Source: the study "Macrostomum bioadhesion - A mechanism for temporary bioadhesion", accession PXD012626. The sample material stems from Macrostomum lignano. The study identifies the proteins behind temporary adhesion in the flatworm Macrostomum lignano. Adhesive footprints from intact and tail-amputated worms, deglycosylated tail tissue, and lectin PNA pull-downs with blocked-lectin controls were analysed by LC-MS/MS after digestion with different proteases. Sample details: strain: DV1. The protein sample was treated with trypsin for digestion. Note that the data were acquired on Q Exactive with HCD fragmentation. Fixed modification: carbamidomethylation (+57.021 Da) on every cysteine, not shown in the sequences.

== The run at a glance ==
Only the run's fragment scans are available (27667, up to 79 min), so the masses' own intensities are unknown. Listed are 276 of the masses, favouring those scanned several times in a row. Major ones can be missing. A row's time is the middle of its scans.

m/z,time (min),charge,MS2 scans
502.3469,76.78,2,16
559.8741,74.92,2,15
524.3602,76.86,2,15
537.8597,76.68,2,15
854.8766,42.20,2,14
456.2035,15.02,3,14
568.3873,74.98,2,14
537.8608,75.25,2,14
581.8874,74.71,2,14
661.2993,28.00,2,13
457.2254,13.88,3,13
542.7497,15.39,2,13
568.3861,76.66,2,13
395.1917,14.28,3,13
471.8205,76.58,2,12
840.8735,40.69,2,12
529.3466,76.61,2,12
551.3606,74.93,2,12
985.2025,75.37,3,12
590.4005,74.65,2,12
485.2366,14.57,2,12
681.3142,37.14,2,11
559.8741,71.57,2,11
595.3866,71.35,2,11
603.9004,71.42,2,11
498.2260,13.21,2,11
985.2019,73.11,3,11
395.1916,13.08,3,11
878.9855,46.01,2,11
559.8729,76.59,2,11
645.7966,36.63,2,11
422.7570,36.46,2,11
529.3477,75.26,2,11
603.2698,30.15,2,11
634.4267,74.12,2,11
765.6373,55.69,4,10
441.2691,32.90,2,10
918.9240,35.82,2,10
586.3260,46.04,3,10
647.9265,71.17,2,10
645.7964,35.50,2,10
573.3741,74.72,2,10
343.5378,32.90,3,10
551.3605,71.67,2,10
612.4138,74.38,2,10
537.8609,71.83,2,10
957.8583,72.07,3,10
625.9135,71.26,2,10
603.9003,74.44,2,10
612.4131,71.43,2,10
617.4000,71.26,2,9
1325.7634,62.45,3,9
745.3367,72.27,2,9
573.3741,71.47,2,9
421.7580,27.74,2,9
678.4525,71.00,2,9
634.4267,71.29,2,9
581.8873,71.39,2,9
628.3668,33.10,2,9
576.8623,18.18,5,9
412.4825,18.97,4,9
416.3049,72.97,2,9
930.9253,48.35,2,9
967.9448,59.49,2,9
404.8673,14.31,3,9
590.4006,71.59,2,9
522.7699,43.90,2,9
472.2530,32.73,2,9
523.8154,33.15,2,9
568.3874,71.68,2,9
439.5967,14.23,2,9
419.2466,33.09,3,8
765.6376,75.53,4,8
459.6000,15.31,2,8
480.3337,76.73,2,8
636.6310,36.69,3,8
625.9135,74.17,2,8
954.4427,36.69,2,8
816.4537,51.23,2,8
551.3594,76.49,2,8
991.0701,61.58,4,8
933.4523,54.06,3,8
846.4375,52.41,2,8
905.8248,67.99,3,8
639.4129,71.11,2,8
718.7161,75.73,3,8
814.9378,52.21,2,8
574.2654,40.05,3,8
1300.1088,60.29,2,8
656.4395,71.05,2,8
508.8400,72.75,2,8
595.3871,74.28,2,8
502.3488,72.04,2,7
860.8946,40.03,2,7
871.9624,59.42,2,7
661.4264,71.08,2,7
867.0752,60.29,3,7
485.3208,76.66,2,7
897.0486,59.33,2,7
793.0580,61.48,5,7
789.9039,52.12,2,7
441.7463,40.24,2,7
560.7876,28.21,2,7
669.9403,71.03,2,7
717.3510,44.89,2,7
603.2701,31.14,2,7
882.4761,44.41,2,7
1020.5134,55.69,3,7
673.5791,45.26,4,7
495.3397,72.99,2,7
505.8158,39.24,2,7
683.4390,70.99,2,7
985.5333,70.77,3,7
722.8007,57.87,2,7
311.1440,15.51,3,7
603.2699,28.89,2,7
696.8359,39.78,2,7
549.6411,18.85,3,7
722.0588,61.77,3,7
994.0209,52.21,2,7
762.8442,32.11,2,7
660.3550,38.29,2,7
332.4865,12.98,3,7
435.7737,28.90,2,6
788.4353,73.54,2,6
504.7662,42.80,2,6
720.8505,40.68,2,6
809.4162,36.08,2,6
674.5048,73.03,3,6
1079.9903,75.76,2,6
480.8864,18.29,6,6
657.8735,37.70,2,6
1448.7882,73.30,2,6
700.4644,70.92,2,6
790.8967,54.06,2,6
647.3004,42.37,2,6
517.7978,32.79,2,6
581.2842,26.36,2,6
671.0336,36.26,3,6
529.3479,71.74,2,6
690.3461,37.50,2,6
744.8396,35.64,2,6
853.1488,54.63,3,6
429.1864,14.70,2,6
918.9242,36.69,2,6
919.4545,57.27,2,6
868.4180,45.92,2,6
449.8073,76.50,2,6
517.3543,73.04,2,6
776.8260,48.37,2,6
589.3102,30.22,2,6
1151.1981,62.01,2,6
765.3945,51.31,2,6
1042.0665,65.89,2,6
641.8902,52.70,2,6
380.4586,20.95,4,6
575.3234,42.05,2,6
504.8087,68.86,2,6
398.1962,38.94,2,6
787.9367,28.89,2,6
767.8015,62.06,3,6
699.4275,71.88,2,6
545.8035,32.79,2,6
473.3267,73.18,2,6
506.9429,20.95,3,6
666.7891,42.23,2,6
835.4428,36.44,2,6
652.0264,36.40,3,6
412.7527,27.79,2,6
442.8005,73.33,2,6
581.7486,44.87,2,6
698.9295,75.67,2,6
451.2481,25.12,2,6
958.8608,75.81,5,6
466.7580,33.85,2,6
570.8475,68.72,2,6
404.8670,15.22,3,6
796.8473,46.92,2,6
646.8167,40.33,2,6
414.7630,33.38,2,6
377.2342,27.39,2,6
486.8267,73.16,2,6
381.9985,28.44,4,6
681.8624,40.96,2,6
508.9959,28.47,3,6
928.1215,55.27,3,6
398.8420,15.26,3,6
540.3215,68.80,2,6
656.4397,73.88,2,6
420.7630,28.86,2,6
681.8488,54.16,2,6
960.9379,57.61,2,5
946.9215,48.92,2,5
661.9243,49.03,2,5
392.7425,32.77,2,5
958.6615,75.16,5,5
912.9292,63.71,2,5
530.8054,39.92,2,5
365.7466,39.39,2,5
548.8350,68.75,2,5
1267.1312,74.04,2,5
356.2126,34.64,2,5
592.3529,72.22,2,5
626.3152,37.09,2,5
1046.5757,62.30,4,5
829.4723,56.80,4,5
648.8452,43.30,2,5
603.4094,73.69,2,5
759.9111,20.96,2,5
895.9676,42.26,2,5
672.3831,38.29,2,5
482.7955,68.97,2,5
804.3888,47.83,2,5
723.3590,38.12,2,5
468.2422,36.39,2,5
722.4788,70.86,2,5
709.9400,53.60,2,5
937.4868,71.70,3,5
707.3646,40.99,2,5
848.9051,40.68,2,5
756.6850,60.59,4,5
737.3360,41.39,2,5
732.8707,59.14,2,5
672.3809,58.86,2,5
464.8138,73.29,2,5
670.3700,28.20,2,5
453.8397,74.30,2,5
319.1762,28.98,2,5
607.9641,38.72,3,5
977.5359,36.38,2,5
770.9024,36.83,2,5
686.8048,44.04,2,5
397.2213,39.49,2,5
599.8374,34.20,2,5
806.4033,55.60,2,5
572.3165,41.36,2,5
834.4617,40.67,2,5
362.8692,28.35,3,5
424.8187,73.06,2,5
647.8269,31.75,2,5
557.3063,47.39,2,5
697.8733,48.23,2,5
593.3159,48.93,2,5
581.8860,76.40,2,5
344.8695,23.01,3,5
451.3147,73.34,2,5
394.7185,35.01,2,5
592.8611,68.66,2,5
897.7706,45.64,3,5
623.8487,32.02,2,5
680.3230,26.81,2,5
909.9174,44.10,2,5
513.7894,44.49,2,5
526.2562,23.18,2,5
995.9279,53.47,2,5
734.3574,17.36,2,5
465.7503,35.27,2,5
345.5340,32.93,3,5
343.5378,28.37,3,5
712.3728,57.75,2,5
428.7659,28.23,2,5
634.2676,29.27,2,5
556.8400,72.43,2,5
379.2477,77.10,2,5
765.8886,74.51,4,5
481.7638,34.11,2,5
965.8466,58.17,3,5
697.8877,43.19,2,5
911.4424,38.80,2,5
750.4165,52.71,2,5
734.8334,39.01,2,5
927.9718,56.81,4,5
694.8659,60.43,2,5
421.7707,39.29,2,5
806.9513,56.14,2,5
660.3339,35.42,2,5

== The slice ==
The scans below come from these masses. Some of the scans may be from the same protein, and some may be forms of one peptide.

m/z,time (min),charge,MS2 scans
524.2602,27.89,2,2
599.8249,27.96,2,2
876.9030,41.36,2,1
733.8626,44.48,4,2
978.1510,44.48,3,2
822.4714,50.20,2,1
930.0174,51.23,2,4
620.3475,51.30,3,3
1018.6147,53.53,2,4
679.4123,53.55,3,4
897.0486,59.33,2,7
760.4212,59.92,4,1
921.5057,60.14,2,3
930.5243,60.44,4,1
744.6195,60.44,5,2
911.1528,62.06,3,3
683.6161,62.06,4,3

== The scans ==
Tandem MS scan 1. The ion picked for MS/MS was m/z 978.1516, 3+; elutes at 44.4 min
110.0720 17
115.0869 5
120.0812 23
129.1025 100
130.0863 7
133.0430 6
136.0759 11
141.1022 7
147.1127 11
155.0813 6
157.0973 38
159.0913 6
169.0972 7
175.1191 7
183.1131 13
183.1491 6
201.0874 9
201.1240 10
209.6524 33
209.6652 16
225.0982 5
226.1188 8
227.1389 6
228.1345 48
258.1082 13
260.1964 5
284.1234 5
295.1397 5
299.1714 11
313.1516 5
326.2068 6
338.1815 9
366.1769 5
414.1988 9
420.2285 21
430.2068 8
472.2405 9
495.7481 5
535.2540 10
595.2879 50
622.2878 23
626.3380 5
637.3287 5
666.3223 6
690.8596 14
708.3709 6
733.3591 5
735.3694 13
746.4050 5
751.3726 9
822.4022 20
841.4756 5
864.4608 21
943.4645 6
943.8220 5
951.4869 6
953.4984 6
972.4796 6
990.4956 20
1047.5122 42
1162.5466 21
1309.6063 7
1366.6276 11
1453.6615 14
Proposed peptide: GVAADLSHISTKAEVSGFDGPASLSDCLK [0.99]
Source protein: Malate dehydrogenase (BOX15_Mlig032304g3, A0A267H613)
Fragment ions:
147.1127  y1
260.1964  y2
420.2285  y3
535.2540  y4
622.2878  y5
735.3694  y6
822.4022  y7
990.4956  y9
495.7481  y9^2
1047.5122  y10
1162.5466  y11
1309.6063  y12
1366.6276  y13
1453.6615  y14
157.0973  b2
228.1345  b3
299.1714  b4
414.1988  b5
751.3726  b8
864.4608  b9
951.4869  b10
626.3380  b13^2
690.8596  b14^2
943.4645  b19^2
130.0863  y1-17
733.3591  b8-18
129.1025  a2
972.4796  parent-17^3
141.1022  internal PA-28
155.0813  internal GP
169.0972  internal PA
183.1131  internal LS-18
201.0874  internal AE
201.1240  internal LS
225.0982  internal SH
226.1188  internal GPA
258.1082  internal AAD
313.1516  internal GPAS
338.1815  internal LSH
110.0720  imm(H)
120.0812  imm(F)
133.0430  imm(C(cam))

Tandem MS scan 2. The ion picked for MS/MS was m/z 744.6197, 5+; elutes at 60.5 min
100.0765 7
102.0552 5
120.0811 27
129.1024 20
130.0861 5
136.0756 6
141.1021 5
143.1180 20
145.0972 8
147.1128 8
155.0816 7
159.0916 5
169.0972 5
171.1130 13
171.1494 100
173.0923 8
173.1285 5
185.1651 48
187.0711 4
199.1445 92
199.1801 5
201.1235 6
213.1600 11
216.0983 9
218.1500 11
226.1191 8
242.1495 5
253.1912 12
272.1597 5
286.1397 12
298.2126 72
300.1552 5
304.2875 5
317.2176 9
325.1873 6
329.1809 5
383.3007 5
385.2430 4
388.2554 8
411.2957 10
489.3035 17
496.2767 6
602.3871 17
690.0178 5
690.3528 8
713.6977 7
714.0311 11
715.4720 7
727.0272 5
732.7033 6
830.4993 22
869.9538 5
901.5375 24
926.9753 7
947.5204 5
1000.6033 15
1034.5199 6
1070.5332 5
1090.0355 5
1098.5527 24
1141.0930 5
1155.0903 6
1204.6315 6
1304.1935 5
Proposed peptide: VVVIPAGVPRKPGMTRDDLFNTNAGIVADLITAVAK [0.90]
Source protein: Malate dehydrogenase (BOX15_Mlig032304g3, A0A267H613)
Fragment ions:
147.1128  y1
218.1500  y2
317.2176  y3
388.2554  y4
489.3035  y5
602.3871  y6
715.4720  y7
830.4993  y8
901.5375  y9
1000.6033  y10
199.1445  b2
298.2126  b3
411.2957  b4
129.1024  y1-18
130.0861  y1-17
201.1235  y2-17
171.1494  a2
383.3007  a4
141.1021  internal PA-28
143.1180  internal GI-28
145.0972  internal TA-28
155.0816  internal PG
169.0972  internal PA
171.1130  internal GI
173.0923  internal TA
185.1651  internal VI-28
187.0711  internal AD
213.1600  internal VI
216.0983  internal NT
226.1191  internal PAG
242.1495  internal AGI
272.1597  internal TAV
286.1397  internal VAD
300.1552  internal ADL
325.1873  internal PAGV
385.2430  internal ITAV
120.0811  imm(F)

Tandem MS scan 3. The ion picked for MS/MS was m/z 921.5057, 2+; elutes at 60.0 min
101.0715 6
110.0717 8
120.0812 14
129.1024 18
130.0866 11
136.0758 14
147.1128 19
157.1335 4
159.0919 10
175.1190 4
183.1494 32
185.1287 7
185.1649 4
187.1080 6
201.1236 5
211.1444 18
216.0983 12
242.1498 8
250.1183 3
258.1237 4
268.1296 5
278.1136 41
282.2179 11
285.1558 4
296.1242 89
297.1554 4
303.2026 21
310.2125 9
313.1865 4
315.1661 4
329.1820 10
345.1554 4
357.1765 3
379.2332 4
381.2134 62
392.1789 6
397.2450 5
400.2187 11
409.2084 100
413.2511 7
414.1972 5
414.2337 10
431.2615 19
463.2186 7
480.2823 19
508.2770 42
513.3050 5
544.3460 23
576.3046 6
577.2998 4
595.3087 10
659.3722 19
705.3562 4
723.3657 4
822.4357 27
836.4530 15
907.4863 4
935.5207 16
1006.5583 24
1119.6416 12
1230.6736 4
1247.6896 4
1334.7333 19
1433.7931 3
Proposed peptide: [-17.0265]-QSPLVSQLALYDIQGVK [0.99]
Source protein: Malate dehydrogenase (BOX15_Mlig032304g3, A0A267H613)
Fragment ions:
147.1128  y1
303.2026  y3
431.2615  y4
544.3460  y5
659.3722  y6
822.4357  y7
935.5207  y8
1006.5583  y9
1119.6416  y10
1247.6896  y11
1334.7333  y12
1433.7931  y13
296.1242  b3
409.2084  b4
508.2770  b5
595.3087  b6
723.3657  b7
836.4530  b8
907.4863  b9
129.1024  y1-18
130.0866  y1-17
413.2511  y4-18
414.2337  y4-17
1230.6736  y11-17
278.1136  b3-18
392.1789  b4-17
577.2998  b6-18
705.3562  b7-18
268.1296  a3
381.2134  a4
480.2823  a5
157.1335  internal LA-28
183.1494  internal PL-28
185.1287  internal LA
187.1080  internal VS
211.1444  internal PL
216.0983  internal SQ
242.1498  internal QL
285.1558  internal QGV
297.1554  internal VSQ-18
310.2125  internal PLV
313.1865  internal QLA
315.1661  internal VSQ
329.1820  internal SQL
357.1765  internal DIQ
397.2450  internal SPLV
400.2187  internal SQLA
414.1972  internal DIQG
463.2186  internal ALYD
101.0715  imm(Q)
136.0758  imm(Y)

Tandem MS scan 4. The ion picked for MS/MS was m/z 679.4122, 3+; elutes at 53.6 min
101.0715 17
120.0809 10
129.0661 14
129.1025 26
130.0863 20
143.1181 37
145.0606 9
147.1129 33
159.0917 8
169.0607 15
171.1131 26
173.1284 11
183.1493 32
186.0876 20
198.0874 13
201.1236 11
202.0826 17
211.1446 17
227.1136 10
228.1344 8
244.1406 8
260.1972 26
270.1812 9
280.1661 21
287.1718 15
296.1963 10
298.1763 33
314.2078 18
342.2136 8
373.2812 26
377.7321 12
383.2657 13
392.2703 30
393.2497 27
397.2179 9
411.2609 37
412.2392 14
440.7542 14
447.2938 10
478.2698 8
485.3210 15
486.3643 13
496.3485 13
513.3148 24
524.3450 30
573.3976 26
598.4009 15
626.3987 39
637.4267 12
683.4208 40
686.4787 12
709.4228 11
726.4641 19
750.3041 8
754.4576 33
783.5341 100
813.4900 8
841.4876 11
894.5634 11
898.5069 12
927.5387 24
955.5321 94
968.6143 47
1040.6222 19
Proposed peptide: SRVAVLGASGGIGQPLSLLLK [0.99]
Source protein: Malate dehydrogenase (BOX15_Mlig032304g3, A0A267H613)
Fragment ions:
147.1129  y1
260.1972  y2
373.2812  y3
486.3643  y4
573.3976  y5
686.4787  y6
783.5341  y7
392.2703  y7^2
968.6143  y9
244.1406  b2
513.3148  b5
626.3987  b6
683.4208  b7
342.2136  b7^2
754.4576  b8
377.7321  b8^2
841.4876  b9
898.5069  b10
955.5321  b11
478.2698  b11^2
129.1025  y1-18
130.0863  y1-17
383.2657  y7-18^2
894.5634  y8-17
447.2938  y8-18^2
227.1136  b2-17
397.2179  b4-17
412.2392  b9-18^2
440.7542  b10-18^2
485.3210  a5
598.4009  a6
726.4641  a8
813.4900  a9
927.5387  a11
129.0661  internal GA
143.1181  internal VA-28
145.0606  internal SG
171.1131  internal VA
173.1284  internal LS-28
183.1493  internal PL-28
186.0876  internal GQ
201.1236  internal LS
202.0826  internal SGG
211.1446  internal PL
228.1344  internal GGI
270.1812  internal VAV
280.1661  internal PLS-18
296.1963  internal LSL-18
298.1763  internal PLS
314.2078  internal LSL
411.2609  internal PLSL
524.3450  internal PLSLL
637.4267  internal PLSLLL
101.0715  imm(Q)

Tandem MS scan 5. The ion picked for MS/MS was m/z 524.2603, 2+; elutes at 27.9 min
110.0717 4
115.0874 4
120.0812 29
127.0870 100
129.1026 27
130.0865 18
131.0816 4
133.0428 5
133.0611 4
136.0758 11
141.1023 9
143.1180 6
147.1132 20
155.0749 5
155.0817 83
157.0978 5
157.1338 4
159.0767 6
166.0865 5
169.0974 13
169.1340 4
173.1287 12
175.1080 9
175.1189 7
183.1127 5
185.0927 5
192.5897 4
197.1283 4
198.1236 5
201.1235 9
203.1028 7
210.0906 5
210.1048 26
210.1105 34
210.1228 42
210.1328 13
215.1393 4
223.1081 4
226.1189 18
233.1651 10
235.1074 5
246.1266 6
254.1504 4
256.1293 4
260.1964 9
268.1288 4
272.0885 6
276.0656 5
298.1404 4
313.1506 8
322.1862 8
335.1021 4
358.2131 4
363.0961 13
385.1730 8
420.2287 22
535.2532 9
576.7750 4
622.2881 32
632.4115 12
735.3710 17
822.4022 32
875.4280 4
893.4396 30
Against scan 1, the neutral mass is about 1884.93 Da lighter. The peaks in common include that scan's y1, y2, y3, y4, y5, y6 and y7.
Proposed peptide: GPASLSDCLK [0.99]
Source protein: Malate dehydrogenase (BOX15_Mlig032304g3, A0A267H613)
Fragment ions:
147.1132  y1
260.1964  y2
420.2287  y3
535.2532  y4
622.2881  y5
735.3710  y6
822.4022  y7
893.4396  y8
155.0817  b2
226.1189  b3
313.1506  b4
129.1026  y1-18
130.0865  y1-17
875.4280  y8-18
127.0870  a2
198.1236  a3
131.0816  internal AS-28
141.1023  internal PA-28
159.0767  internal AS
169.0974  internal PA
173.1287  internal SL-28
183.1127  internal SL-18
201.1235  internal SL
256.1293  internal PAS
276.0656  internal DC
363.0961  internal SDC
133.0428  imm(C(cam))

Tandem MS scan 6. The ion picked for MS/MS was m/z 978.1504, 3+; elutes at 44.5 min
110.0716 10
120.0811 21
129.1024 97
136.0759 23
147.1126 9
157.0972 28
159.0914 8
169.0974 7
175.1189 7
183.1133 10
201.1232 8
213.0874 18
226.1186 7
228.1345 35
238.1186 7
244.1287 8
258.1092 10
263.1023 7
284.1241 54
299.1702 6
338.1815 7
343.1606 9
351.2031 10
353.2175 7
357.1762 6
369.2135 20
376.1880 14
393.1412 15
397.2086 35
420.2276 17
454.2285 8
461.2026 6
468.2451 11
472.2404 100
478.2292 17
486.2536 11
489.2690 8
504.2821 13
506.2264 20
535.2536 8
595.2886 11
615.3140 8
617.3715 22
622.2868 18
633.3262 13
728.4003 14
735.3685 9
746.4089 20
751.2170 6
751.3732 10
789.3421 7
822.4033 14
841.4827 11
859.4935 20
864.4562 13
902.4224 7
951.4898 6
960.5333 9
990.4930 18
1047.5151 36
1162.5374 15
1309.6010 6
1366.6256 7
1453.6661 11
Same precursor as scan 1 and at about the same time. The peaks in common include that scan's y6, y7, y9, y10, y11, y12, y13 and y14.
Proposed peptide: GVAADLSHISTKAEVSGFDGPASLSDCLK [0.99]
Source protein: Malate dehydrogenase (BOX15_Mlig032304g3, A0A267H613)
Fragment ions:
147.1126  y1
420.2276  y3
535.2536  y4
622.2868  y5
735.3685  y6
822.4033  y7
990.4930  y9
1047.5151  y10
1162.5374  y11
1309.6010  y12
1366.6256  y13
1453.6661  y14
157.0972  b2
228.1345  b3
299.1702  b4
751.3732  b8
376.1880  b8^2
864.4562  b9
951.4898  b10
129.1024  a2
226.1186  internal GPA
244.1287  internal VSG
258.1092  internal AAD
338.1815  internal LSH
357.1762  internal VAAD
369.2135  internal PASL
110.0716  imm(H)
120.0811  imm(F)

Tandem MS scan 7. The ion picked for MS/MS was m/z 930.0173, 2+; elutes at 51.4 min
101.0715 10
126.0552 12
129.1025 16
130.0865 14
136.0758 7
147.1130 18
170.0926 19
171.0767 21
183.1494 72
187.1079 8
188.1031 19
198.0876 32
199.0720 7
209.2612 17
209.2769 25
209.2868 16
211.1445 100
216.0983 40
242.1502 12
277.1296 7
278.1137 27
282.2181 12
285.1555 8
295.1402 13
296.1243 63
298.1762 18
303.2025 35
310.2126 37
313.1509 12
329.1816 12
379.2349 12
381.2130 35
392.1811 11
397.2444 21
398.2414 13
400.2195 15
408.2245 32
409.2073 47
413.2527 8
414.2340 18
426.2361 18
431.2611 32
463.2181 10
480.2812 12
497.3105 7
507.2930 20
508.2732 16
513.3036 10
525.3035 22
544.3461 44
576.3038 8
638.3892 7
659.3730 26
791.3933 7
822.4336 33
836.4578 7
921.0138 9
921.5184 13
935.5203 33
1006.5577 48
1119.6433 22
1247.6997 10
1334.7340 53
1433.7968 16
Compared with scan 3, the neutral mass is about 17.02 Da heavier. Recurring here: scan 3's y6, y7, y8, y9, y10, y11, y12 and y13. Shifted by that mass: scan 3's b3 to 313.1509, b4 to 426.2361, b5 to 525.3035.
Proposed peptide: QSPLVSQLALYDIQGVK [0.99]
Source protein: Malate dehydrogenase (BOX15_Mlig032304g3, A0A267H613)
Fragment ions:
147.1130  y1
303.2025  y3
431.2611  y4
544.3461  y5
659.3730  y6
822.4336  y7
935.5203  y8
1006.5577  y9
1119.6433  y10
1247.6997  y11
1334.7340  y12
1433.7968  y13
216.0983  b2
313.1509  b3
426.2361  b4
525.3035  b5
129.1025  y1-18
130.0865  y1-17
413.2527  y4-18
414.2340  y4-17
198.0876  b2-18
199.0720  b2-17
295.1402  b3-18
296.1243  b3-17
408.2245  b4-18
409.2073  b4-17
507.2930  b5-18
508.2732  b5-17
836.4578  b8-17
101.0715  a1
188.1031  a2
285.1555  a3
398.2414  a4
497.3105  a5
921.0138  parent-18^2
183.1494  internal PL-28
187.1079  internal VS
211.1445  internal PL
242.1502  internal QL
298.1762  internal SPL
310.2126  internal PLV
329.1816  internal SQL
392.1811  internal LYD
397.2444  internal SPLV
400.2195  internal SQLA
463.2181  internal ALYD
638.3892  internal PLVSQL
136.0758  imm(Y)
921.5184  parent-18^2+i

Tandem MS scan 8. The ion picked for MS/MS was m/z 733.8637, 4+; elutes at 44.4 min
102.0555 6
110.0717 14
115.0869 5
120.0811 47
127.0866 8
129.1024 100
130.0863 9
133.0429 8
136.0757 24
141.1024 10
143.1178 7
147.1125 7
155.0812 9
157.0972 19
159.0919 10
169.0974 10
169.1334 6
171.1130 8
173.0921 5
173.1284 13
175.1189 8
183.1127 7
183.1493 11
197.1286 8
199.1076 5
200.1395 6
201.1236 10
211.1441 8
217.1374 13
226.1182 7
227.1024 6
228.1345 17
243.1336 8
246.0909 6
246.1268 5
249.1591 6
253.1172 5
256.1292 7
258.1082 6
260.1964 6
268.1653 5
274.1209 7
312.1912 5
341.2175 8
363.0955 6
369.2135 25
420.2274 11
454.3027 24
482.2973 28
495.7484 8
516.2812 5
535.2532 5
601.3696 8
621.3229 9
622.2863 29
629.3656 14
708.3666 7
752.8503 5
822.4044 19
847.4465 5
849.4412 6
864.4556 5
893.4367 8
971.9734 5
The same neutral mass as scan 6, at another charge and at about the same time. The peaks in common include scan 6's b2, b3, b9, y1, y3, y4, y5 and y7.
Proposed peptide: GVAADLSHISTKAEVSGFDGPASLSDCLK [0.90]
Source protein: Malate dehydrogenase (BOX15_Mlig032304g3, A0A267H613)
Fragment ions:
147.1125  y1
260.1964  y2
420.2274  y3
535.2532  y4
622.2863  y5
822.4044  y7
893.4367  y8
495.7484  y9^2
157.0972  b2
228.1345  b3
864.4556  b9
971.9734  b20^2
130.0863  y1-17
129.1024  a2
200.1395  a3
127.0866  internal GP-28
141.1024  internal PA-28
143.1178  internal VA-28
155.0812  internal GP
169.0974  internal PA
171.1130  internal VA
173.1284  internal LS-28
183.1127  internal LS-18
201.1236  internal LS
226.1182  internal GPA
246.1268  internal CL-28
256.1292  internal PAS
258.1082  internal AAD
274.1209  internal CL
363.0955  internal SDC
369.2135  internal PASL
102.0555  imm(E)
110.0717  imm(H)
120.0811  imm(F)
133.0429  imm(C(cam))

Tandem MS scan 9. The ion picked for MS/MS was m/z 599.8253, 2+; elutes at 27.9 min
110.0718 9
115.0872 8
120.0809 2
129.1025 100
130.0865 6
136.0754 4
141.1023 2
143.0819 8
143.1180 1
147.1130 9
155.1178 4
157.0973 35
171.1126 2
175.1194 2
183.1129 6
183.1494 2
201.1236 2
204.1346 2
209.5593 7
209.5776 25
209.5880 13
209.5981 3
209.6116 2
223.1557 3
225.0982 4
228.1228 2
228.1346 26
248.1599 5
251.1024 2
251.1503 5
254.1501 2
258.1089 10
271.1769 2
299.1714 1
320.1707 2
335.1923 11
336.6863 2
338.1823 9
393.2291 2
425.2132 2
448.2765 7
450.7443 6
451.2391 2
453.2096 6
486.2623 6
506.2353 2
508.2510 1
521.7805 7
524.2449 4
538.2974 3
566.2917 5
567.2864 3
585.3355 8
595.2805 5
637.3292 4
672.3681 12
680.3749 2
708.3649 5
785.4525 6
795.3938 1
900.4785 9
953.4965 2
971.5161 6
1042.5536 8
Against scan 8, this peptide measures about 1733.79 Da lighter. Recurring here: that scan's b2, b3 and y1.
Proposed peptide: GVAADLSHISTK [0.99]
Source protein: Malate dehydrogenase (BOX15_Mlig032304g3, A0A267H613)
Fragment ions:
147.1130  y1
248.1599  y2
335.1923  y3
448.2765  y4
585.3355  y5
672.3681  y6
336.6863  y6^2
785.4525  y7
393.2291  y7^2
900.4785  y8
450.7443  y8^2
971.5161  y9
486.2623  y9^2
1042.5536  y10
521.7805  y10^2
157.0973  b2
228.1346  b3
299.1714  b4
130.0865  y1-17
129.1025  a2
271.1769  a4
115.0872  internal AA-28
143.0819  internal AA
143.1180  internal VA-28
171.1126  internal VA
183.1129  internal LS-18
201.1236  internal LS
223.1557  internal HI-28
225.0982  internal SH
251.1503  internal HI
258.1089  internal AAD
320.1707  internal LSH-18
338.1823  internal LSH
425.2132  internal SHIS
453.2096  internal DLSH
110.0718  imm(H)

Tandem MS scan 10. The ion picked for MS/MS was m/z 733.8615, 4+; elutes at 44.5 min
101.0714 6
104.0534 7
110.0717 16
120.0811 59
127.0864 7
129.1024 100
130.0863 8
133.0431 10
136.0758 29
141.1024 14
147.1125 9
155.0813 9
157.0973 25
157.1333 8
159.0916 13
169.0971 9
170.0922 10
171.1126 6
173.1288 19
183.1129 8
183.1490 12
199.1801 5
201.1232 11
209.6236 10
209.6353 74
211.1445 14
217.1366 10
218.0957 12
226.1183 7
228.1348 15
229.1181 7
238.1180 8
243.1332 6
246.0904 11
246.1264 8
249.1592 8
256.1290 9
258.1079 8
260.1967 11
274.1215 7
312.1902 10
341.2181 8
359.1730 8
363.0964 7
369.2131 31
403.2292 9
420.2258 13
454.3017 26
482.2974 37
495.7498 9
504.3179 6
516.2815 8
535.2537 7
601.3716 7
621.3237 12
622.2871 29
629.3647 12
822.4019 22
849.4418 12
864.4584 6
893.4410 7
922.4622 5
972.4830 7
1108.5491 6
The same precursor as scan 8 and at about the same time. The peaks in common include that scan's y1, y2, y3, y4, y5, y7, y8 and y9^2.
Proposed peptide: GVAADLSHISTKAEVSGFDGPASLSDCLK [0.90]
Source protein: Malate dehydrogenase (BOX15_Mlig032304g3, A0A267H613)
Fragment ions:
147.1125  y1
260.1967  y2
420.2258  y3
535.2537  y4
622.2871  y5
822.4019  y7
893.4410  y8
495.7498  y9^2
157.0973  b2
228.1348  b3
864.4584  b9
130.0863  y1-17
972.4830  y9-18
129.1024  a2
226.1183  internal GPA
238.1180  internal PAS-18
256.1290  internal PAS
258.1079  internal AAD
363.0964  internal SDC
369.2131  internal PASL
110.0717  imm(H)
120.0811  imm(F)
133.0431  imm(C(cam))

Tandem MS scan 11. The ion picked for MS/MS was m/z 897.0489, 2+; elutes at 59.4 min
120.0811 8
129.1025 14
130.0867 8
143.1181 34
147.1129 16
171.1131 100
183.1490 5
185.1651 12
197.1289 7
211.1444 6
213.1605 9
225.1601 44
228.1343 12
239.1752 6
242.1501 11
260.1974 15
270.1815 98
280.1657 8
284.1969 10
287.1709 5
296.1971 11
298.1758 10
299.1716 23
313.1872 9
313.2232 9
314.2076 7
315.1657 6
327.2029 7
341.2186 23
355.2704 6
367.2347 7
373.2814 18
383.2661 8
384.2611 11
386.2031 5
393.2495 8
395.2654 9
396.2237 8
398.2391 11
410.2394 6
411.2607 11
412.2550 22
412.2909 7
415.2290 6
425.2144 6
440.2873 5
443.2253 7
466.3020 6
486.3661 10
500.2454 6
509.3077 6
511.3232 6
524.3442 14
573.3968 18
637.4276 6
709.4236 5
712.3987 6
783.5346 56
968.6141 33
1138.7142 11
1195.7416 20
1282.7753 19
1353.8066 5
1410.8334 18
Relative to scan 4, the neutral mass is about 243.13 Da lighter. Shared peaks include that scan's y1, y2, y3, y4, y5, y7 and y9. Shifted by that mass: that scan's b5 to 270.1815 (b3 here), b6 to 383.2661 (b4 here), b7 to 440.2873 (b5 here), b8 to 511.3232 (b6 here), b11 to 712.3987 (b9 here).
Proposed peptide: VAVLGASGGIGQPLSLLLK [0.99]
Source protein: Malate dehydrogenase (BOX15_Mlig032304g3, A0A267H613)
Fragment ions:
147.1129  y1
260.1974  y2
373.2814  y3
486.3661  y4
573.3968  y5
783.5346  y7
968.6141  y9
1138.7142  y11
1195.7416  y12
1282.7753  y13
1353.8066  y14
1410.8334  y15
171.1131  b2
270.1815  b3
383.2661  b4
440.2873  b5
511.3232  b6
712.3987  b9
129.1025  y1-18
130.0867  y1-17
355.2704  y3-18
143.1181  a2
412.2909  a5
183.1490  internal PL-28
185.1651  internal VL-28
211.1444  internal PL
213.1605  internal VL
228.1343  internal GGI
242.1501  internal LGA
280.1657  internal PLS-18
284.1969  internal AVL
296.1971  internal LSL-18
298.1758  internal PLS
299.1716  internal IGQ
314.2076  internal LSL
315.1657  internal SGGI
341.2186  internal AVLG
396.2237  internal IGQP
411.2607  internal PLSL
524.3442  internal PLSLL
637.4276  internal PLSLLL

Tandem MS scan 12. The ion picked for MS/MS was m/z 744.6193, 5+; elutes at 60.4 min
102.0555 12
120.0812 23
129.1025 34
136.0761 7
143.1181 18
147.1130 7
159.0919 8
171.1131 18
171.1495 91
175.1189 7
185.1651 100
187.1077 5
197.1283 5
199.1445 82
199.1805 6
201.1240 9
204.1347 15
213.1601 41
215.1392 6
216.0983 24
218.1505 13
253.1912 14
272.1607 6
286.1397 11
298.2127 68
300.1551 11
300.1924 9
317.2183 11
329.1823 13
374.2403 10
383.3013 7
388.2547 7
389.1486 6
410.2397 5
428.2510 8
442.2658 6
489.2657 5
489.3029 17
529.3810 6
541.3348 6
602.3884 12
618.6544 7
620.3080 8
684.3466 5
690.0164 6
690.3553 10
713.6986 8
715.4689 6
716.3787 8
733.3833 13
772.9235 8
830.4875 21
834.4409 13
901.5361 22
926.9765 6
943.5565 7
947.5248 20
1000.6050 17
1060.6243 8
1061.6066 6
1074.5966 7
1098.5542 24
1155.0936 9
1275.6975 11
The same precursor as scan 2 and at about the same time. Recurring here: that scan's y2, y3, y4, y5, y6, y7, y9 and y10.
Proposed peptide: VVVIPAGVPRKPGMTRDDLFNTNAGIVADLITAVAK [0.90]
Source protein: Malate dehydrogenase (BOX15_Mlig032304g3, A0A267H613)
Fragment ions:
147.1130  y1
218.1505  y2
317.2183  y3
388.2547  y4
489.3029  y5
602.3884  y6
715.4689  y7
901.5361  y9
1000.6050  y10
199.1445  b2
298.2127  b3
129.1025  y1-18
201.1240  y2-17
300.1924  y3-17
442.2658  y9-18^2
171.1495  a2
143.1181  internal GI-28
171.1131  internal GI
185.1651  internal VI-28
197.1283  internal VP
213.1601  internal VI
215.1392  internal IT
216.0983  internal NT
272.1607  internal TAV
286.1397  internal VAD
300.1551  internal ADL
120.0812  imm(F)

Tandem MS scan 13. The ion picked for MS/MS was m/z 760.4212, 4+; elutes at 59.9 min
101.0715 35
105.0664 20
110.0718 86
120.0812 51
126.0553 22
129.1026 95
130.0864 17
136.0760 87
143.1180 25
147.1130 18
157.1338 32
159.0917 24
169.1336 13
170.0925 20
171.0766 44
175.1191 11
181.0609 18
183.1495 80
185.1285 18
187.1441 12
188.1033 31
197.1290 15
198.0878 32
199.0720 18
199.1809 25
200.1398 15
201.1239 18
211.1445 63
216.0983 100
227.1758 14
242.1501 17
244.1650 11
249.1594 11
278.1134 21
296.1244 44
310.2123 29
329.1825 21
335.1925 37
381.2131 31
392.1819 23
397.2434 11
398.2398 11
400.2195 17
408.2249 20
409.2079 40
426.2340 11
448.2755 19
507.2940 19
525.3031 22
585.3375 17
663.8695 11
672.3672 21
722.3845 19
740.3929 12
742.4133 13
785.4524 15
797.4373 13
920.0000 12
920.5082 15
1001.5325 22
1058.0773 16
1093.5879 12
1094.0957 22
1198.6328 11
Against scan 7, the neutral mass is about 1179.64 Da heavier. Recurring here: scan 7's b2, b4, b5 and y1.
Proposed peptide: QSPLVSQLALYDIQGVKGVAADLSHISTK [0.99]
Source protein: Malate dehydrogenase (BOX15_Mlig032304g3, A0A267H613)
Fragment ions:
147.1130  y1
335.1925  y3
448.2755  y4
585.3375  y5
672.3672  y6
785.4524  y7
381.2131  y11^3
1198.6328  y12
400.2195  y12^3
663.8695  y13^2
920.0000  y18^2
1001.5325  y19^2
1058.0773  y20^2
1093.5879  y21^2
216.0983  b2
426.2340  b4
525.3031  b5
740.3929  b7
129.1026  y1-18
130.0864  y1-17
159.0917  y3-18^2
797.4373  y16-17^2
198.0878  b2-18
199.0720  b2-17
296.1244  b3-17
408.2249  b4-18
409.2079  b4-17
507.2940  b5-18
722.3845  b7-18
101.0715  a1
188.1033  a2
398.2398  a4
157.1338  internal LA-28
183.1495  internal PL-28
185.1285  internal LA
201.1239  internal LS
211.1445  internal PL
242.1501  internal QL
310.2123  internal PLV
329.1825  internal SQL
392.1819  internal LYD
397.2434  internal SPLV
110.0718  imm(H)
136.0760  imm(Y)
920.5082  y18^2+i
1094.0957  y21^2+i

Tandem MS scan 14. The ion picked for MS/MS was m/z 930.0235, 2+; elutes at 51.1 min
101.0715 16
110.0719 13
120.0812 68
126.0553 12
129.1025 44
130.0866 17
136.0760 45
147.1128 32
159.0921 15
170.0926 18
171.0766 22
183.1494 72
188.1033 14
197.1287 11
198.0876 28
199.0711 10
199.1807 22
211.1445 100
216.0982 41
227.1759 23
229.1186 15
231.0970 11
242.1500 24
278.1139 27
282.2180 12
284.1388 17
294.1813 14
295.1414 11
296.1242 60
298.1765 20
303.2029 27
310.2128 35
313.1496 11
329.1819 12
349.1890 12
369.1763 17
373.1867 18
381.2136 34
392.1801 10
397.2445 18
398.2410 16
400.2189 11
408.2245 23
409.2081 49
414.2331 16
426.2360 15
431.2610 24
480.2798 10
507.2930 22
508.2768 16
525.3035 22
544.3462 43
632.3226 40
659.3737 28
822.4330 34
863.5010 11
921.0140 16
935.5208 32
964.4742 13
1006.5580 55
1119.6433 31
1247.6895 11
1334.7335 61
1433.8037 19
Same precursor as scan 7 and at about the same time. Recurring here: that scan's y5, y6, y7, y8, y9, y10, y12 and y13.
Proposed peptide: QSPLVSQLALYDIQGVK [0.90]
Source protein: Malate dehydrogenase (BOX15_Mlig032304g3, A0A267H613)
Fragment ions:
147.1128  y1
303.2029  y3
431.2610  y4
544.3462  y5
659.3737  y6
822.4330  y7
935.5208  y8
1006.5580  y9
1119.6433  y10
1334.7335  y12
1433.8037  y13
216.0982  b2
313.1496  b3
426.2360  b4
525.3035  b5
129.1025  y1-18
130.0866  y1-17
414.2331  y4-17
198.0876  b2-18
199.0711  b2-17
295.1414  b3-18
296.1242  b3-17
408.2245  b4-18
409.2081  b4-17
507.2930  b5-18
508.2768  b5-17
101.0715  a1
188.1033  a2
398.2410  a4
921.0140  parent-18^2
183.1494  internal PL-28
211.1445  internal PL
229.1186  internal DI
242.1500  internal QL
298.1765  internal SPL
310.2128  internal PLV
329.1819  internal SQL
392.1801  internal LYD
397.2445  internal SPLV
400.2189  internal SQLA
136.0760  imm(Y)

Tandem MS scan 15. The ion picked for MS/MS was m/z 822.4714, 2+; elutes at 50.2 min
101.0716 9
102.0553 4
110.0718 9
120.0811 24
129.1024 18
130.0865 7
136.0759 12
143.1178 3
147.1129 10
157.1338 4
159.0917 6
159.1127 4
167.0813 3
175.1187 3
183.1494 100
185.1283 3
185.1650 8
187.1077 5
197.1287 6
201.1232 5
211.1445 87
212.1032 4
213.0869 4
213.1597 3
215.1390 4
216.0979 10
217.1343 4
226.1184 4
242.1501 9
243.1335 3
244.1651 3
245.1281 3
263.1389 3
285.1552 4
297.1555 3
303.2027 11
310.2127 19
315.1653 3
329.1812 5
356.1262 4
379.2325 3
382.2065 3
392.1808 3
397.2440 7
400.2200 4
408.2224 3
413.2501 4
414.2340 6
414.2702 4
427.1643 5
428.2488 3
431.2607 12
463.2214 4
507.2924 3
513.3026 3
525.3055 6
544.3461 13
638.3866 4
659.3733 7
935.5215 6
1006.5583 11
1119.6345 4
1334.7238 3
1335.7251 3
Against scan 7, the neutral mass is about 215.09 Da lighter. Shared peaks include scan 7's y3, y4, y5, y6, y8, y9, y10 and y12. Moved by the same mass: that scan's b4 to 211.1445 (b2 here), b5 to 310.2127 (b3 here).
Proposed peptide: PLVSQLALYDIQGVK [0.99]
Source protein: Malate dehydrogenase (BOX15_Mlig032304g3, A0A267H613)
Fragment ions:
147.1129  y1
303.2027  y3
431.2607  y4
544.3461  y5
659.3733  y6
935.5215  y8
1006.5583  y9
1119.6345  y10
1334.7238  y12
211.1445  b2
310.2127  b3
397.2440  b4
525.3055  b5
638.3866  b6
129.1024  y1-18
130.0865  y1-17
413.2501  y4-18
414.2340  y4-17
379.2325  b4-18
507.2924  b5-18
183.1494  a2
157.1338  internal LA-28
159.1127  internal VS-28
185.1283  internal LA
185.1650  internal LV-28
187.1077  internal VS
213.1597  internal LV
216.0979  internal SQ
242.1501  internal QL
285.1552  internal QGV
297.1555  internal VSQ-18
315.1653  internal VSQ
329.1812  internal SQL
392.1808  internal LYD
400.2200  internal SQLA
428.2488  internal LVSQ
463.2214  internal ALYD
101.0716  imm(Q)
136.0759  imm(Y)
1335.7251  y12+i

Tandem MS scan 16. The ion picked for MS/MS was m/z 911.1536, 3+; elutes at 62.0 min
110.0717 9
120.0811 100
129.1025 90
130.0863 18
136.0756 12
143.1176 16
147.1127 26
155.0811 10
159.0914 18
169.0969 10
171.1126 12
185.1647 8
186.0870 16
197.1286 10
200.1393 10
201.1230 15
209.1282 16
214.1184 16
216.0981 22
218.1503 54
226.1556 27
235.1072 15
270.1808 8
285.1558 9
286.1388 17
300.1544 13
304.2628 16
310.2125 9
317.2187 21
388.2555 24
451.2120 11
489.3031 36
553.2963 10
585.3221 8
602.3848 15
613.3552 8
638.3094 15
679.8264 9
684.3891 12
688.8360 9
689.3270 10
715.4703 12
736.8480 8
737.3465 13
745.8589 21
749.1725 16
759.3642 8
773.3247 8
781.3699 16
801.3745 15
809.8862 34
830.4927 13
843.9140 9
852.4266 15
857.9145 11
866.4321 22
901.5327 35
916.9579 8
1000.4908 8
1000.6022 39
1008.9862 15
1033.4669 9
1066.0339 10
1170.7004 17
Compared with scan 12, the neutral mass is about 987.62 Da lighter. Shared peaks include scan 12's y2, y3, y4, y5, y6, y7, y9 and y10.
Proposed peptide: KPGMTRDDLFNTNAGIVADLITAVAK [0.99]
Source protein: Malate dehydrogenase (BOX15_Mlig032304g3, A0A267H613)
Fragment ions:
147.1127  y1
218.1503  y2
317.2187  y3
388.2555  y4
489.3031  y5
602.3848  y6
715.4703  y7
830.4927  y8
901.5327  y9
1000.6022  y10
1170.7004  y12
226.1556  b2
451.2120  b8^2
638.3094  b11^2
688.8360  b12^2
745.8589  b13^2
781.3699  b14^2
809.8862  b15^2
866.4321  b16^2
1008.9862  b19^2
129.1025  y1-18
130.0863  y1-17
200.1393  y2-18
201.1230  y2-17
209.1282  b2-17
679.8264  b12-18^2
736.8480  b13-18^2
737.3465  b13-17^2
801.3745  b15-17^2
857.9145  b16-17^2
1000.4908  b19-17^2
143.1176  internal GI-28
155.0811  internal PG
171.1126  internal GI
186.0870  internal NA
216.0981  internal NT
270.1808  internal GIV
286.1388  internal VAD
300.1544  internal ADL
120.0811  imm(F)

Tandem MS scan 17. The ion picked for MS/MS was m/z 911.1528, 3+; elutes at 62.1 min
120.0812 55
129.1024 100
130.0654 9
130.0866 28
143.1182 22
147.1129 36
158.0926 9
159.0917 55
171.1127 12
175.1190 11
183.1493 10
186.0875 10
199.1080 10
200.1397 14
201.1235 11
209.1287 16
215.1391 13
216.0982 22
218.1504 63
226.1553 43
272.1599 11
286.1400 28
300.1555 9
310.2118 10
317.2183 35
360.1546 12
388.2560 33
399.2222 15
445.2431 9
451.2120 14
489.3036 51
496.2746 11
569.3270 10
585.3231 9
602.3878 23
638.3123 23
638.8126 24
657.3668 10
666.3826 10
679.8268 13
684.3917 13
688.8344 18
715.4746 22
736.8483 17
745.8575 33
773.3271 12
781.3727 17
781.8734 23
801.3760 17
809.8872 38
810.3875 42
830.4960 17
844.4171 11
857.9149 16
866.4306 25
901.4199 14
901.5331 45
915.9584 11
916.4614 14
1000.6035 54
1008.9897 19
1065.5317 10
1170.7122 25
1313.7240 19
The same precursor as scan 16 and at about the same time. Shared peaks include that scan's y4, y5, y6, y7, y8, y9, y10 and y12.
Proposed peptide: KPGMTRDDLFNTNAGIVADLITAVAK [0.99]
Source protein: Malate dehydrogenase (BOX15_Mlig032304g3, A0A267H613)
Fragment ions:
147.1129  y1
218.1504  y2
317.2183  y3
388.2560  y4
489.3036  y5
602.3878  y6
715.4746  y7
830.4960  y8
901.5331  y9
1000.6035  y10
1170.7122  y12
226.1553  b2
901.4199  b8
451.2120  b8^2
638.3123  b11^2
688.8344  b12^2
745.8575  b13^2
781.3727  b14^2
809.8872  b15^2
866.4306  b16^2
915.9584  b17^2
1008.9897  b19^2
1065.5317  b20^2
129.1024  y1-18
130.0866  y1-17
200.1397  y2-18
201.1235  y2-17
209.1287  b2-17
679.8268  b12-18^2
736.8483  b13-18^2
801.3760  b15-17^2
857.9149  b16-17^2
143.1182  internal GI-28
158.0926  internal NA-28
171.1127  internal GI
186.0875  internal NA
215.1391  internal IT
216.0982  internal NT
272.1599  internal TAV
286.1400  internal VAD
300.1555  internal ADL
399.2222  internal IVAD
120.0812  imm(F)
638.8126  b11^2+i
781.8734  b14^2+i
810.3875  b15^2+i
916.4614  b17^2+i

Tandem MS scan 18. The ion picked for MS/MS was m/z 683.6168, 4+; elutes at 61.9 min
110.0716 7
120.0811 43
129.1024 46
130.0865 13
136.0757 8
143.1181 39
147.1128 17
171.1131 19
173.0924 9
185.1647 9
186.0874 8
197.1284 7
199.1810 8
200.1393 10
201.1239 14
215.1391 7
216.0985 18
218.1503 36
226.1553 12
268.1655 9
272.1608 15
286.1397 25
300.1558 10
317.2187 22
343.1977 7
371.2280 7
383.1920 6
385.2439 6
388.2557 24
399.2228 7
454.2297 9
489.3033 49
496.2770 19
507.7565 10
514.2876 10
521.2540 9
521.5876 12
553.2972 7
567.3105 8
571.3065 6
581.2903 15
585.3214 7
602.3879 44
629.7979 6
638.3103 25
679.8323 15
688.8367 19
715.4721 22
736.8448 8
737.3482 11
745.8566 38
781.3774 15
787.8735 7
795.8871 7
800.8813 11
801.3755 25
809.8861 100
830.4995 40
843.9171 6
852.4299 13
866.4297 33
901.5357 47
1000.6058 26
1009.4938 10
The same neutral mass as scan 16, in a different charge state and at about the same time. Recurring here: that scan's y3, y4, y5, y6, y7, y8, y9 and y10.
Proposed peptide: KPGMTRDDLFNTNAGIVADLITAVAK [0.99]
Source protein: Malate dehydrogenase (BOX15_Mlig032304g3, A0A267H613)
Fragment ions:
147.1128  y1
218.1503  y2
317.2187  y3
388.2557  y4
489.3033  y5
602.3879  y6
715.4721  y7
830.4995  y8
901.5357  y9
1000.6058  y10
226.1553  b2
507.7565  b9^2
581.2903  b10^2
638.3103  b11^2
688.8367  b12^2
745.8566  b13^2
781.3774  b14^2
521.2540  b14^3
809.8861  b15^2
866.4297  b16^2
129.1024  y1-18
130.0865  y1-17
200.1393  y2-18
201.1239  y2-17
371.2280  y4-17
629.7979  b11-17^2
679.8323  b12-18^2
736.8448  b13-18^2
737.3482  b13-17^2
800.8813  b15-18^2
801.3755  b15-17^2
143.1181  internal GI-28
171.1131  internal GI
173.0924  internal TA
186.0874  internal NA
197.1284  internal IT-18
215.1391  internal IT
216.0985  internal NT
272.1608  internal TAV
286.1397  internal VAD
300.1558  internal ADL
343.1977  internal TAVA
385.2439  internal ITAV
399.2228  internal IVAD
120.0811  imm(F)
521.5876  b14^3+i

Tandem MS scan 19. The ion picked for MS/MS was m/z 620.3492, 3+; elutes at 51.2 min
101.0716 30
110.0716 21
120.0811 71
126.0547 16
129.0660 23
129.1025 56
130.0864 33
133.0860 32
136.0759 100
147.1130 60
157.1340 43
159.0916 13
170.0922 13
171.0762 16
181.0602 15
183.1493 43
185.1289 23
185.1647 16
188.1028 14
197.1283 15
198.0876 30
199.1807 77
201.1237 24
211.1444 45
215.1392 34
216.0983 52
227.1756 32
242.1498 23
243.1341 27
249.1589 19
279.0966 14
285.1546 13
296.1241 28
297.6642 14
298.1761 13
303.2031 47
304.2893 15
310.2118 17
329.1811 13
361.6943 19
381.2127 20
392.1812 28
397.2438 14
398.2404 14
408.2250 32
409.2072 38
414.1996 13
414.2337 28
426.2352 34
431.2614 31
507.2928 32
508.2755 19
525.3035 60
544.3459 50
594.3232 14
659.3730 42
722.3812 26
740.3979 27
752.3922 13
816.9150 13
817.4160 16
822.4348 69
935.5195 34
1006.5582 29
The same neutral mass as scan 7, in a different charge state and at about the same time. Shared peaks include that scan's y1, y3, y4, y5, y6, y7, y8 and y9.
Proposed peptide: QSPLVSQLALYDIQGVK [0.99]
Source protein: Malate dehydrogenase (BOX15_Mlig032304g3, A0A267H613)
Fragment ions:
147.1130  y1
303.2031  y3
431.2614  y4
544.3459  y5
659.3730  y6
822.4348  y7
935.5195  y8
1006.5582  y9
216.0983  b2
426.2352  b4
525.3035  b5
740.3979  b7
129.1025  y1-18
130.0864  y1-17
414.2337  y4-17
198.0876  b2-18
296.1241  b3-17
408.2250  b4-18
409.2072  b4-17
507.2928  b5-18
508.2755  b5-17
594.3232  b6-18
722.3812  b7-18
101.0716  a1
188.1028  a2
285.1546  a3
398.2404  a4
157.1340  internal LA-28
183.1493  internal PL-28
185.1289  internal LA
211.1444  internal PL
242.1498  internal QL
279.0966  internal YD
298.1761  internal SPL
310.2118  internal PLV
329.1811  internal SQL
392.1812  internal LYD
397.2438  internal SPLV
414.1996  internal DIQG
136.0759  imm(Y)

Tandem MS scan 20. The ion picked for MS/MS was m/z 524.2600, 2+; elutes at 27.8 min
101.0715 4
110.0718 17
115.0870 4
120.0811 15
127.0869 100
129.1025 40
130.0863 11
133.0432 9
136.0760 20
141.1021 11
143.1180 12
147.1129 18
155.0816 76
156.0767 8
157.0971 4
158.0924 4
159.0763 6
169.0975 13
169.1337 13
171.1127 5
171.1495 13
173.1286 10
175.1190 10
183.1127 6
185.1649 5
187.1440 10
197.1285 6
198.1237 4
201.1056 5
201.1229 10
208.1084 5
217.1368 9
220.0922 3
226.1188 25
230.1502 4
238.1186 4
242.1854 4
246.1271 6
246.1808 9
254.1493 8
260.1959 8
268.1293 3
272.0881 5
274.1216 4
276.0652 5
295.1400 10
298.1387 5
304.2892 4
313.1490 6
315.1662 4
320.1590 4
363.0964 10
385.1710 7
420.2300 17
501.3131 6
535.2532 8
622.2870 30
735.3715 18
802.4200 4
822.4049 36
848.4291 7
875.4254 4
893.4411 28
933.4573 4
Same precursor as scan 5 and at about the same time. Recurring here: that scan's y1, y2, y3, y4, y5, y6, y7 and y8.
Proposed peptide: GPASLSDCLK [0.99]
Source protein: Malate dehydrogenase (BOX15_Mlig032304g3, A0A267H613)
Fragment ions:
147.1129  y1
260.1959  y2
420.2300  y3
535.2532  y4
622.2870  y5
735.3715  y6
822.4049  y7
893.4411  y8
155.0816  b2
226.1188  b3
313.1490  b4
129.1025  y1-18
130.0863  y1-17
242.1854  y2-18
875.4254  y8-18
208.1084  b3-18
295.1400  b4-18
127.0869  a2
198.1237  a3
141.1021  internal PA-28
159.0763  internal AS
169.0975  internal PA
173.1286  internal SL-28
183.1127  internal SL-18
201.1229  internal SL
246.1271  internal CL-28
274.1216  internal CL
276.0652  internal DC
363.0964  internal SDC
133.0432  imm(C(cam))

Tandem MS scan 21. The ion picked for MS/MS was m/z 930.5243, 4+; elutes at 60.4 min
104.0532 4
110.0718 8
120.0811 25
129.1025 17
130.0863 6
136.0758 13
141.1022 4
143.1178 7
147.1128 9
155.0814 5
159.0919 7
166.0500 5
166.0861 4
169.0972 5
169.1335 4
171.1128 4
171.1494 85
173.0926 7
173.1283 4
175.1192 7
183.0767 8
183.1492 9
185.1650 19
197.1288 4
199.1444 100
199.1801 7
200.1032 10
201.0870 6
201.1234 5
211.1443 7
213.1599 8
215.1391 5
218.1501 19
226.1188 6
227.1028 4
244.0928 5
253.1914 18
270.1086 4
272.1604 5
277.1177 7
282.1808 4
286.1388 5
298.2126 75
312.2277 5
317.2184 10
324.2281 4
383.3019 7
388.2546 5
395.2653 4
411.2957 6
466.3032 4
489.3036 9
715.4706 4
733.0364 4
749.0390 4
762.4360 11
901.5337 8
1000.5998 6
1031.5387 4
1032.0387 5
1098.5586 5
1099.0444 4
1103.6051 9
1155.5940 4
Same neutral mass as scan 2, in a different charge state and at about the same time. The peaks in common include scan 2's y1, y2, y3, y4, y5, y7, y9 and y10.
Proposed peptide: VVVIPAGVPRKPGMTRDDLFNTNAGIVADLITAVAK [0.90]
Source protein: Malate dehydrogenase (BOX15_Mlig032304g3, A0A267H613)
Fragment ions:
147.1128  y1
218.1501  y2
317.2184  y3
388.2546  y4
489.3036  y5
715.4706  y7
901.5337  y9
1000.5998  y10
1103.6051  y32^3
199.1444  b2
298.2126  b3
411.2957  b4
129.1025  y1-18
130.0863  y1-17
201.1234  y2-17
171.1494  a2
383.3019  a4
141.1022  internal PA-28
143.1178  internal GI-28
155.0814  internal PG
169.0972  internal PA
169.1335  internal VP-28
171.1128  internal GI
173.0926  internal TA
183.1492  internal IP-28
185.1650  internal VI-28
197.1288  internal VP
211.1443  internal IP
213.1599  internal VI
215.1391  internal IT
226.1188  internal PAG
272.1604  internal TAV
282.1808  internal IPA
286.1388  internal VAD
312.2277  internal VVI
104.0532  imm(M)
120.0811  imm(F)

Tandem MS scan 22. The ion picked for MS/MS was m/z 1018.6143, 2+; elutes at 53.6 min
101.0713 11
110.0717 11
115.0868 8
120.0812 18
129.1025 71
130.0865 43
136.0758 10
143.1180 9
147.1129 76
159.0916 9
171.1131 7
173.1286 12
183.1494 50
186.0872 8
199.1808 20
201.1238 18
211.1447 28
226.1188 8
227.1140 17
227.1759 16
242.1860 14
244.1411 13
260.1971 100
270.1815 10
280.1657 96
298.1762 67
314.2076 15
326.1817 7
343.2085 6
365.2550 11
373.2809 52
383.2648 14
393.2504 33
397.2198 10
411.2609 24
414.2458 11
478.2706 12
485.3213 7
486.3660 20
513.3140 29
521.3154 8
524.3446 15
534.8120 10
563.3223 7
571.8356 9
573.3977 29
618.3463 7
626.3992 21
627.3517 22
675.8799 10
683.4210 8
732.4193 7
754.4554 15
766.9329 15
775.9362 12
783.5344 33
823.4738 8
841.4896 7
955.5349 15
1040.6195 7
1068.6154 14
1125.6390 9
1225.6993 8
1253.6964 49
Same neutral mass as scan 4, at another charge and at about the same time. The peaks in common include that scan's b11, b11^2, y1, y2, y3, y4, y5 and y7.
Proposed peptide: SRVAVLGASGGIGQPLSLLLK [0.99]
Source protein: Malate dehydrogenase (BOX15_Mlig032304g3, A0A267H613)
Fragment ions:
147.1129  y1
260.1971  y2
373.2809  y3
486.3660  y4
573.3977  y5
783.5344  y7
244.1411  b2
343.2085  b3
414.2458  b4
513.3140  b5
626.3992  b6
683.4210  b7
754.4554  b8
841.4896  b9
955.5349  b11
478.2706  b11^2
1068.6154  b12
534.8120  b12^2
1125.6390  b13
563.3223  b13^2
1253.6964  b14
627.3517  b14^2
675.8799  b15^2
732.4193  b16^2
775.9362  b17^2
129.1025  y1-18
130.0865  y1-17
242.1860  y2-18
227.1140  b2-17
326.1817  b3-17
397.2198  b4-17
823.4738  b9-18
618.3463  b14-18^2
766.9329  b17-18^2
485.3213  a5
1040.6195  a12
1225.6993  a14
143.1180  internal VA-28
171.1131  internal VA
173.1286  internal LS-28
183.1494  internal PL-28
186.0872  internal GQ
199.1808  internal LL-28
201.1238  internal LS
211.1447  internal PL
226.1188  internal QP
227.1759  internal LL
270.1815  internal VAV
280.1657  internal PLS-18
298.1762  internal PLS
314.2076  internal LSL
383.2648  internal VAVL
411.2609  internal PLSL
524.3446  internal PLSLL
101.0713  imm(Q)

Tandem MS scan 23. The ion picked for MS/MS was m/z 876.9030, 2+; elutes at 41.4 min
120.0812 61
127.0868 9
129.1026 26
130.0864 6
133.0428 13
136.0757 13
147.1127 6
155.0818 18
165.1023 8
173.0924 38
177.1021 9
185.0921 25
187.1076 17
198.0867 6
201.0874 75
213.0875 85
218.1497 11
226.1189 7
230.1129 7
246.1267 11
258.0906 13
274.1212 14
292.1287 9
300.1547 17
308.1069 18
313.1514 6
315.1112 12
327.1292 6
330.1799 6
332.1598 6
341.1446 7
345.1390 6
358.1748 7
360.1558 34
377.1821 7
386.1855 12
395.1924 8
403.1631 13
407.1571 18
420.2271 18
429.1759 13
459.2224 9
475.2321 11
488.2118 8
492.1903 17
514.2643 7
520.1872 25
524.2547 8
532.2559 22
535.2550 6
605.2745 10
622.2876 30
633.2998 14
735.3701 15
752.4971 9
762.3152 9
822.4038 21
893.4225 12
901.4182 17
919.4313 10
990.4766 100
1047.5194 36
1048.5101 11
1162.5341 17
Relative to scan 5, this peptide measures about 705.29 Da heavier. The peaks in common include scan 5's y1, y3, y4, y5, y6 and y7.
Proposed peptide: AEVSGFDGPASLSDCLK [0.90]
Source protein: Malate dehydrogenase (BOX15_Mlig032304g3, A0A267H613)
Fragment ions:
147.1127  y1
420.2271  y3
535.2550  y4
622.2876  y5
735.3701  y6
822.4038  y7
990.4766  y9
1047.5194  y10
524.2547  y10^2
1162.5341  y11
201.0874  b2
300.1547  b3
129.1026  y1-18
130.0864  y1-17
173.0924  a2
127.0868  internal GP-28
155.0818  internal GP
187.1076  internal VS
226.1189  internal GPA
246.1267  internal CL-28
274.1212  internal CL
292.1287  internal SGF
313.1514  internal GPAS
341.1446  internal DGPA
407.1571  internal SGFD
120.0812  imm(F)
133.0428  imm(C(cam))

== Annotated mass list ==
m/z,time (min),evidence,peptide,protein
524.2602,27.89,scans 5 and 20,GPASLSDCLK,Malate dehydrogenase (A0A267H613)
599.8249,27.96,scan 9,GVAADLSHISTK,Malate dehydrogenase (A0A267H613)
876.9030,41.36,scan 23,AEVSGFDGPASLSDCLK,Malate dehydrogenase (A0A267H613)
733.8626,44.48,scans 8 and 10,GVAADLSHISTKAEVSGFDGPASLSDCLK,Malate dehydrogenase (A0A267H613)
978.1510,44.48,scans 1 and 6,GVAADLSHISTKAEVSGFDGPASLSDCLK,Malate dehydrogenase (A0A267H613)
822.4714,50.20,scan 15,PLVSQLALYDIQGVK,Malate dehydrogenase (A0A267H613)
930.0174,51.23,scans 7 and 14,QSPLVSQLALYDIQGVK,Malate dehydrogenase (A0A267H613)
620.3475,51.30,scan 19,QSPLVSQLALYDIQGVK,Malate dehydrogenase (A0A267H613)
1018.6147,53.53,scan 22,SRVAVLGASGGIGQPLSLLLK,Malate dehydrogenase (A0A267H613)
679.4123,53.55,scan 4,SRVAVLGASGGIGQPLSLLLK,Malate dehydrogenase (A0A267H613)
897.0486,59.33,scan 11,VAVLGASGGIGQPLSLLLK,Malate dehydrogenase (A0A267H613)
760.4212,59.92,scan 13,QSPLVSQLALYDIQGVKGVAADLSHISTK,Malate dehydrogenase (A0A267H613)
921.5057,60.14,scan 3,[-17.0265]-QSPLVSQLALYDIQGVK,Malate dehydrogenase (A0A267H613)
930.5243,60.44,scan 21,VVVIPAGVPRKPGMTRDDLFNTNAGIVADLITAVAK,Malate dehydrogenase (A0A267H613)
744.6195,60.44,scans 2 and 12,VVVIPAGVPRKPGMTRDDLFNTNAGIVADLITAVAK,Malate dehydrogenase (A0A267H613)
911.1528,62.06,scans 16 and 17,KPGMTRDDLFNTNAGIVADLITAVAK,Malate dehydrogenase (A0A267H613)
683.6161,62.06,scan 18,KPGMTRDDLFNTNAGIVADLITAVAK,Malate dehydrogenase (A0A267H613)

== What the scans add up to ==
- Scans 1, 2, 3, 4, 5, 6, 7, 8, 9, 10, 11, 12, 13, 14, 15, 16, 17, 18, 19, 20, 21, 22 and 23: 11 peptides of Malate dehydrogenase (BOX15_Mlig032304g3, A0A267H613). These scans cover residues 33-99 and 103-138 of its 346 residues.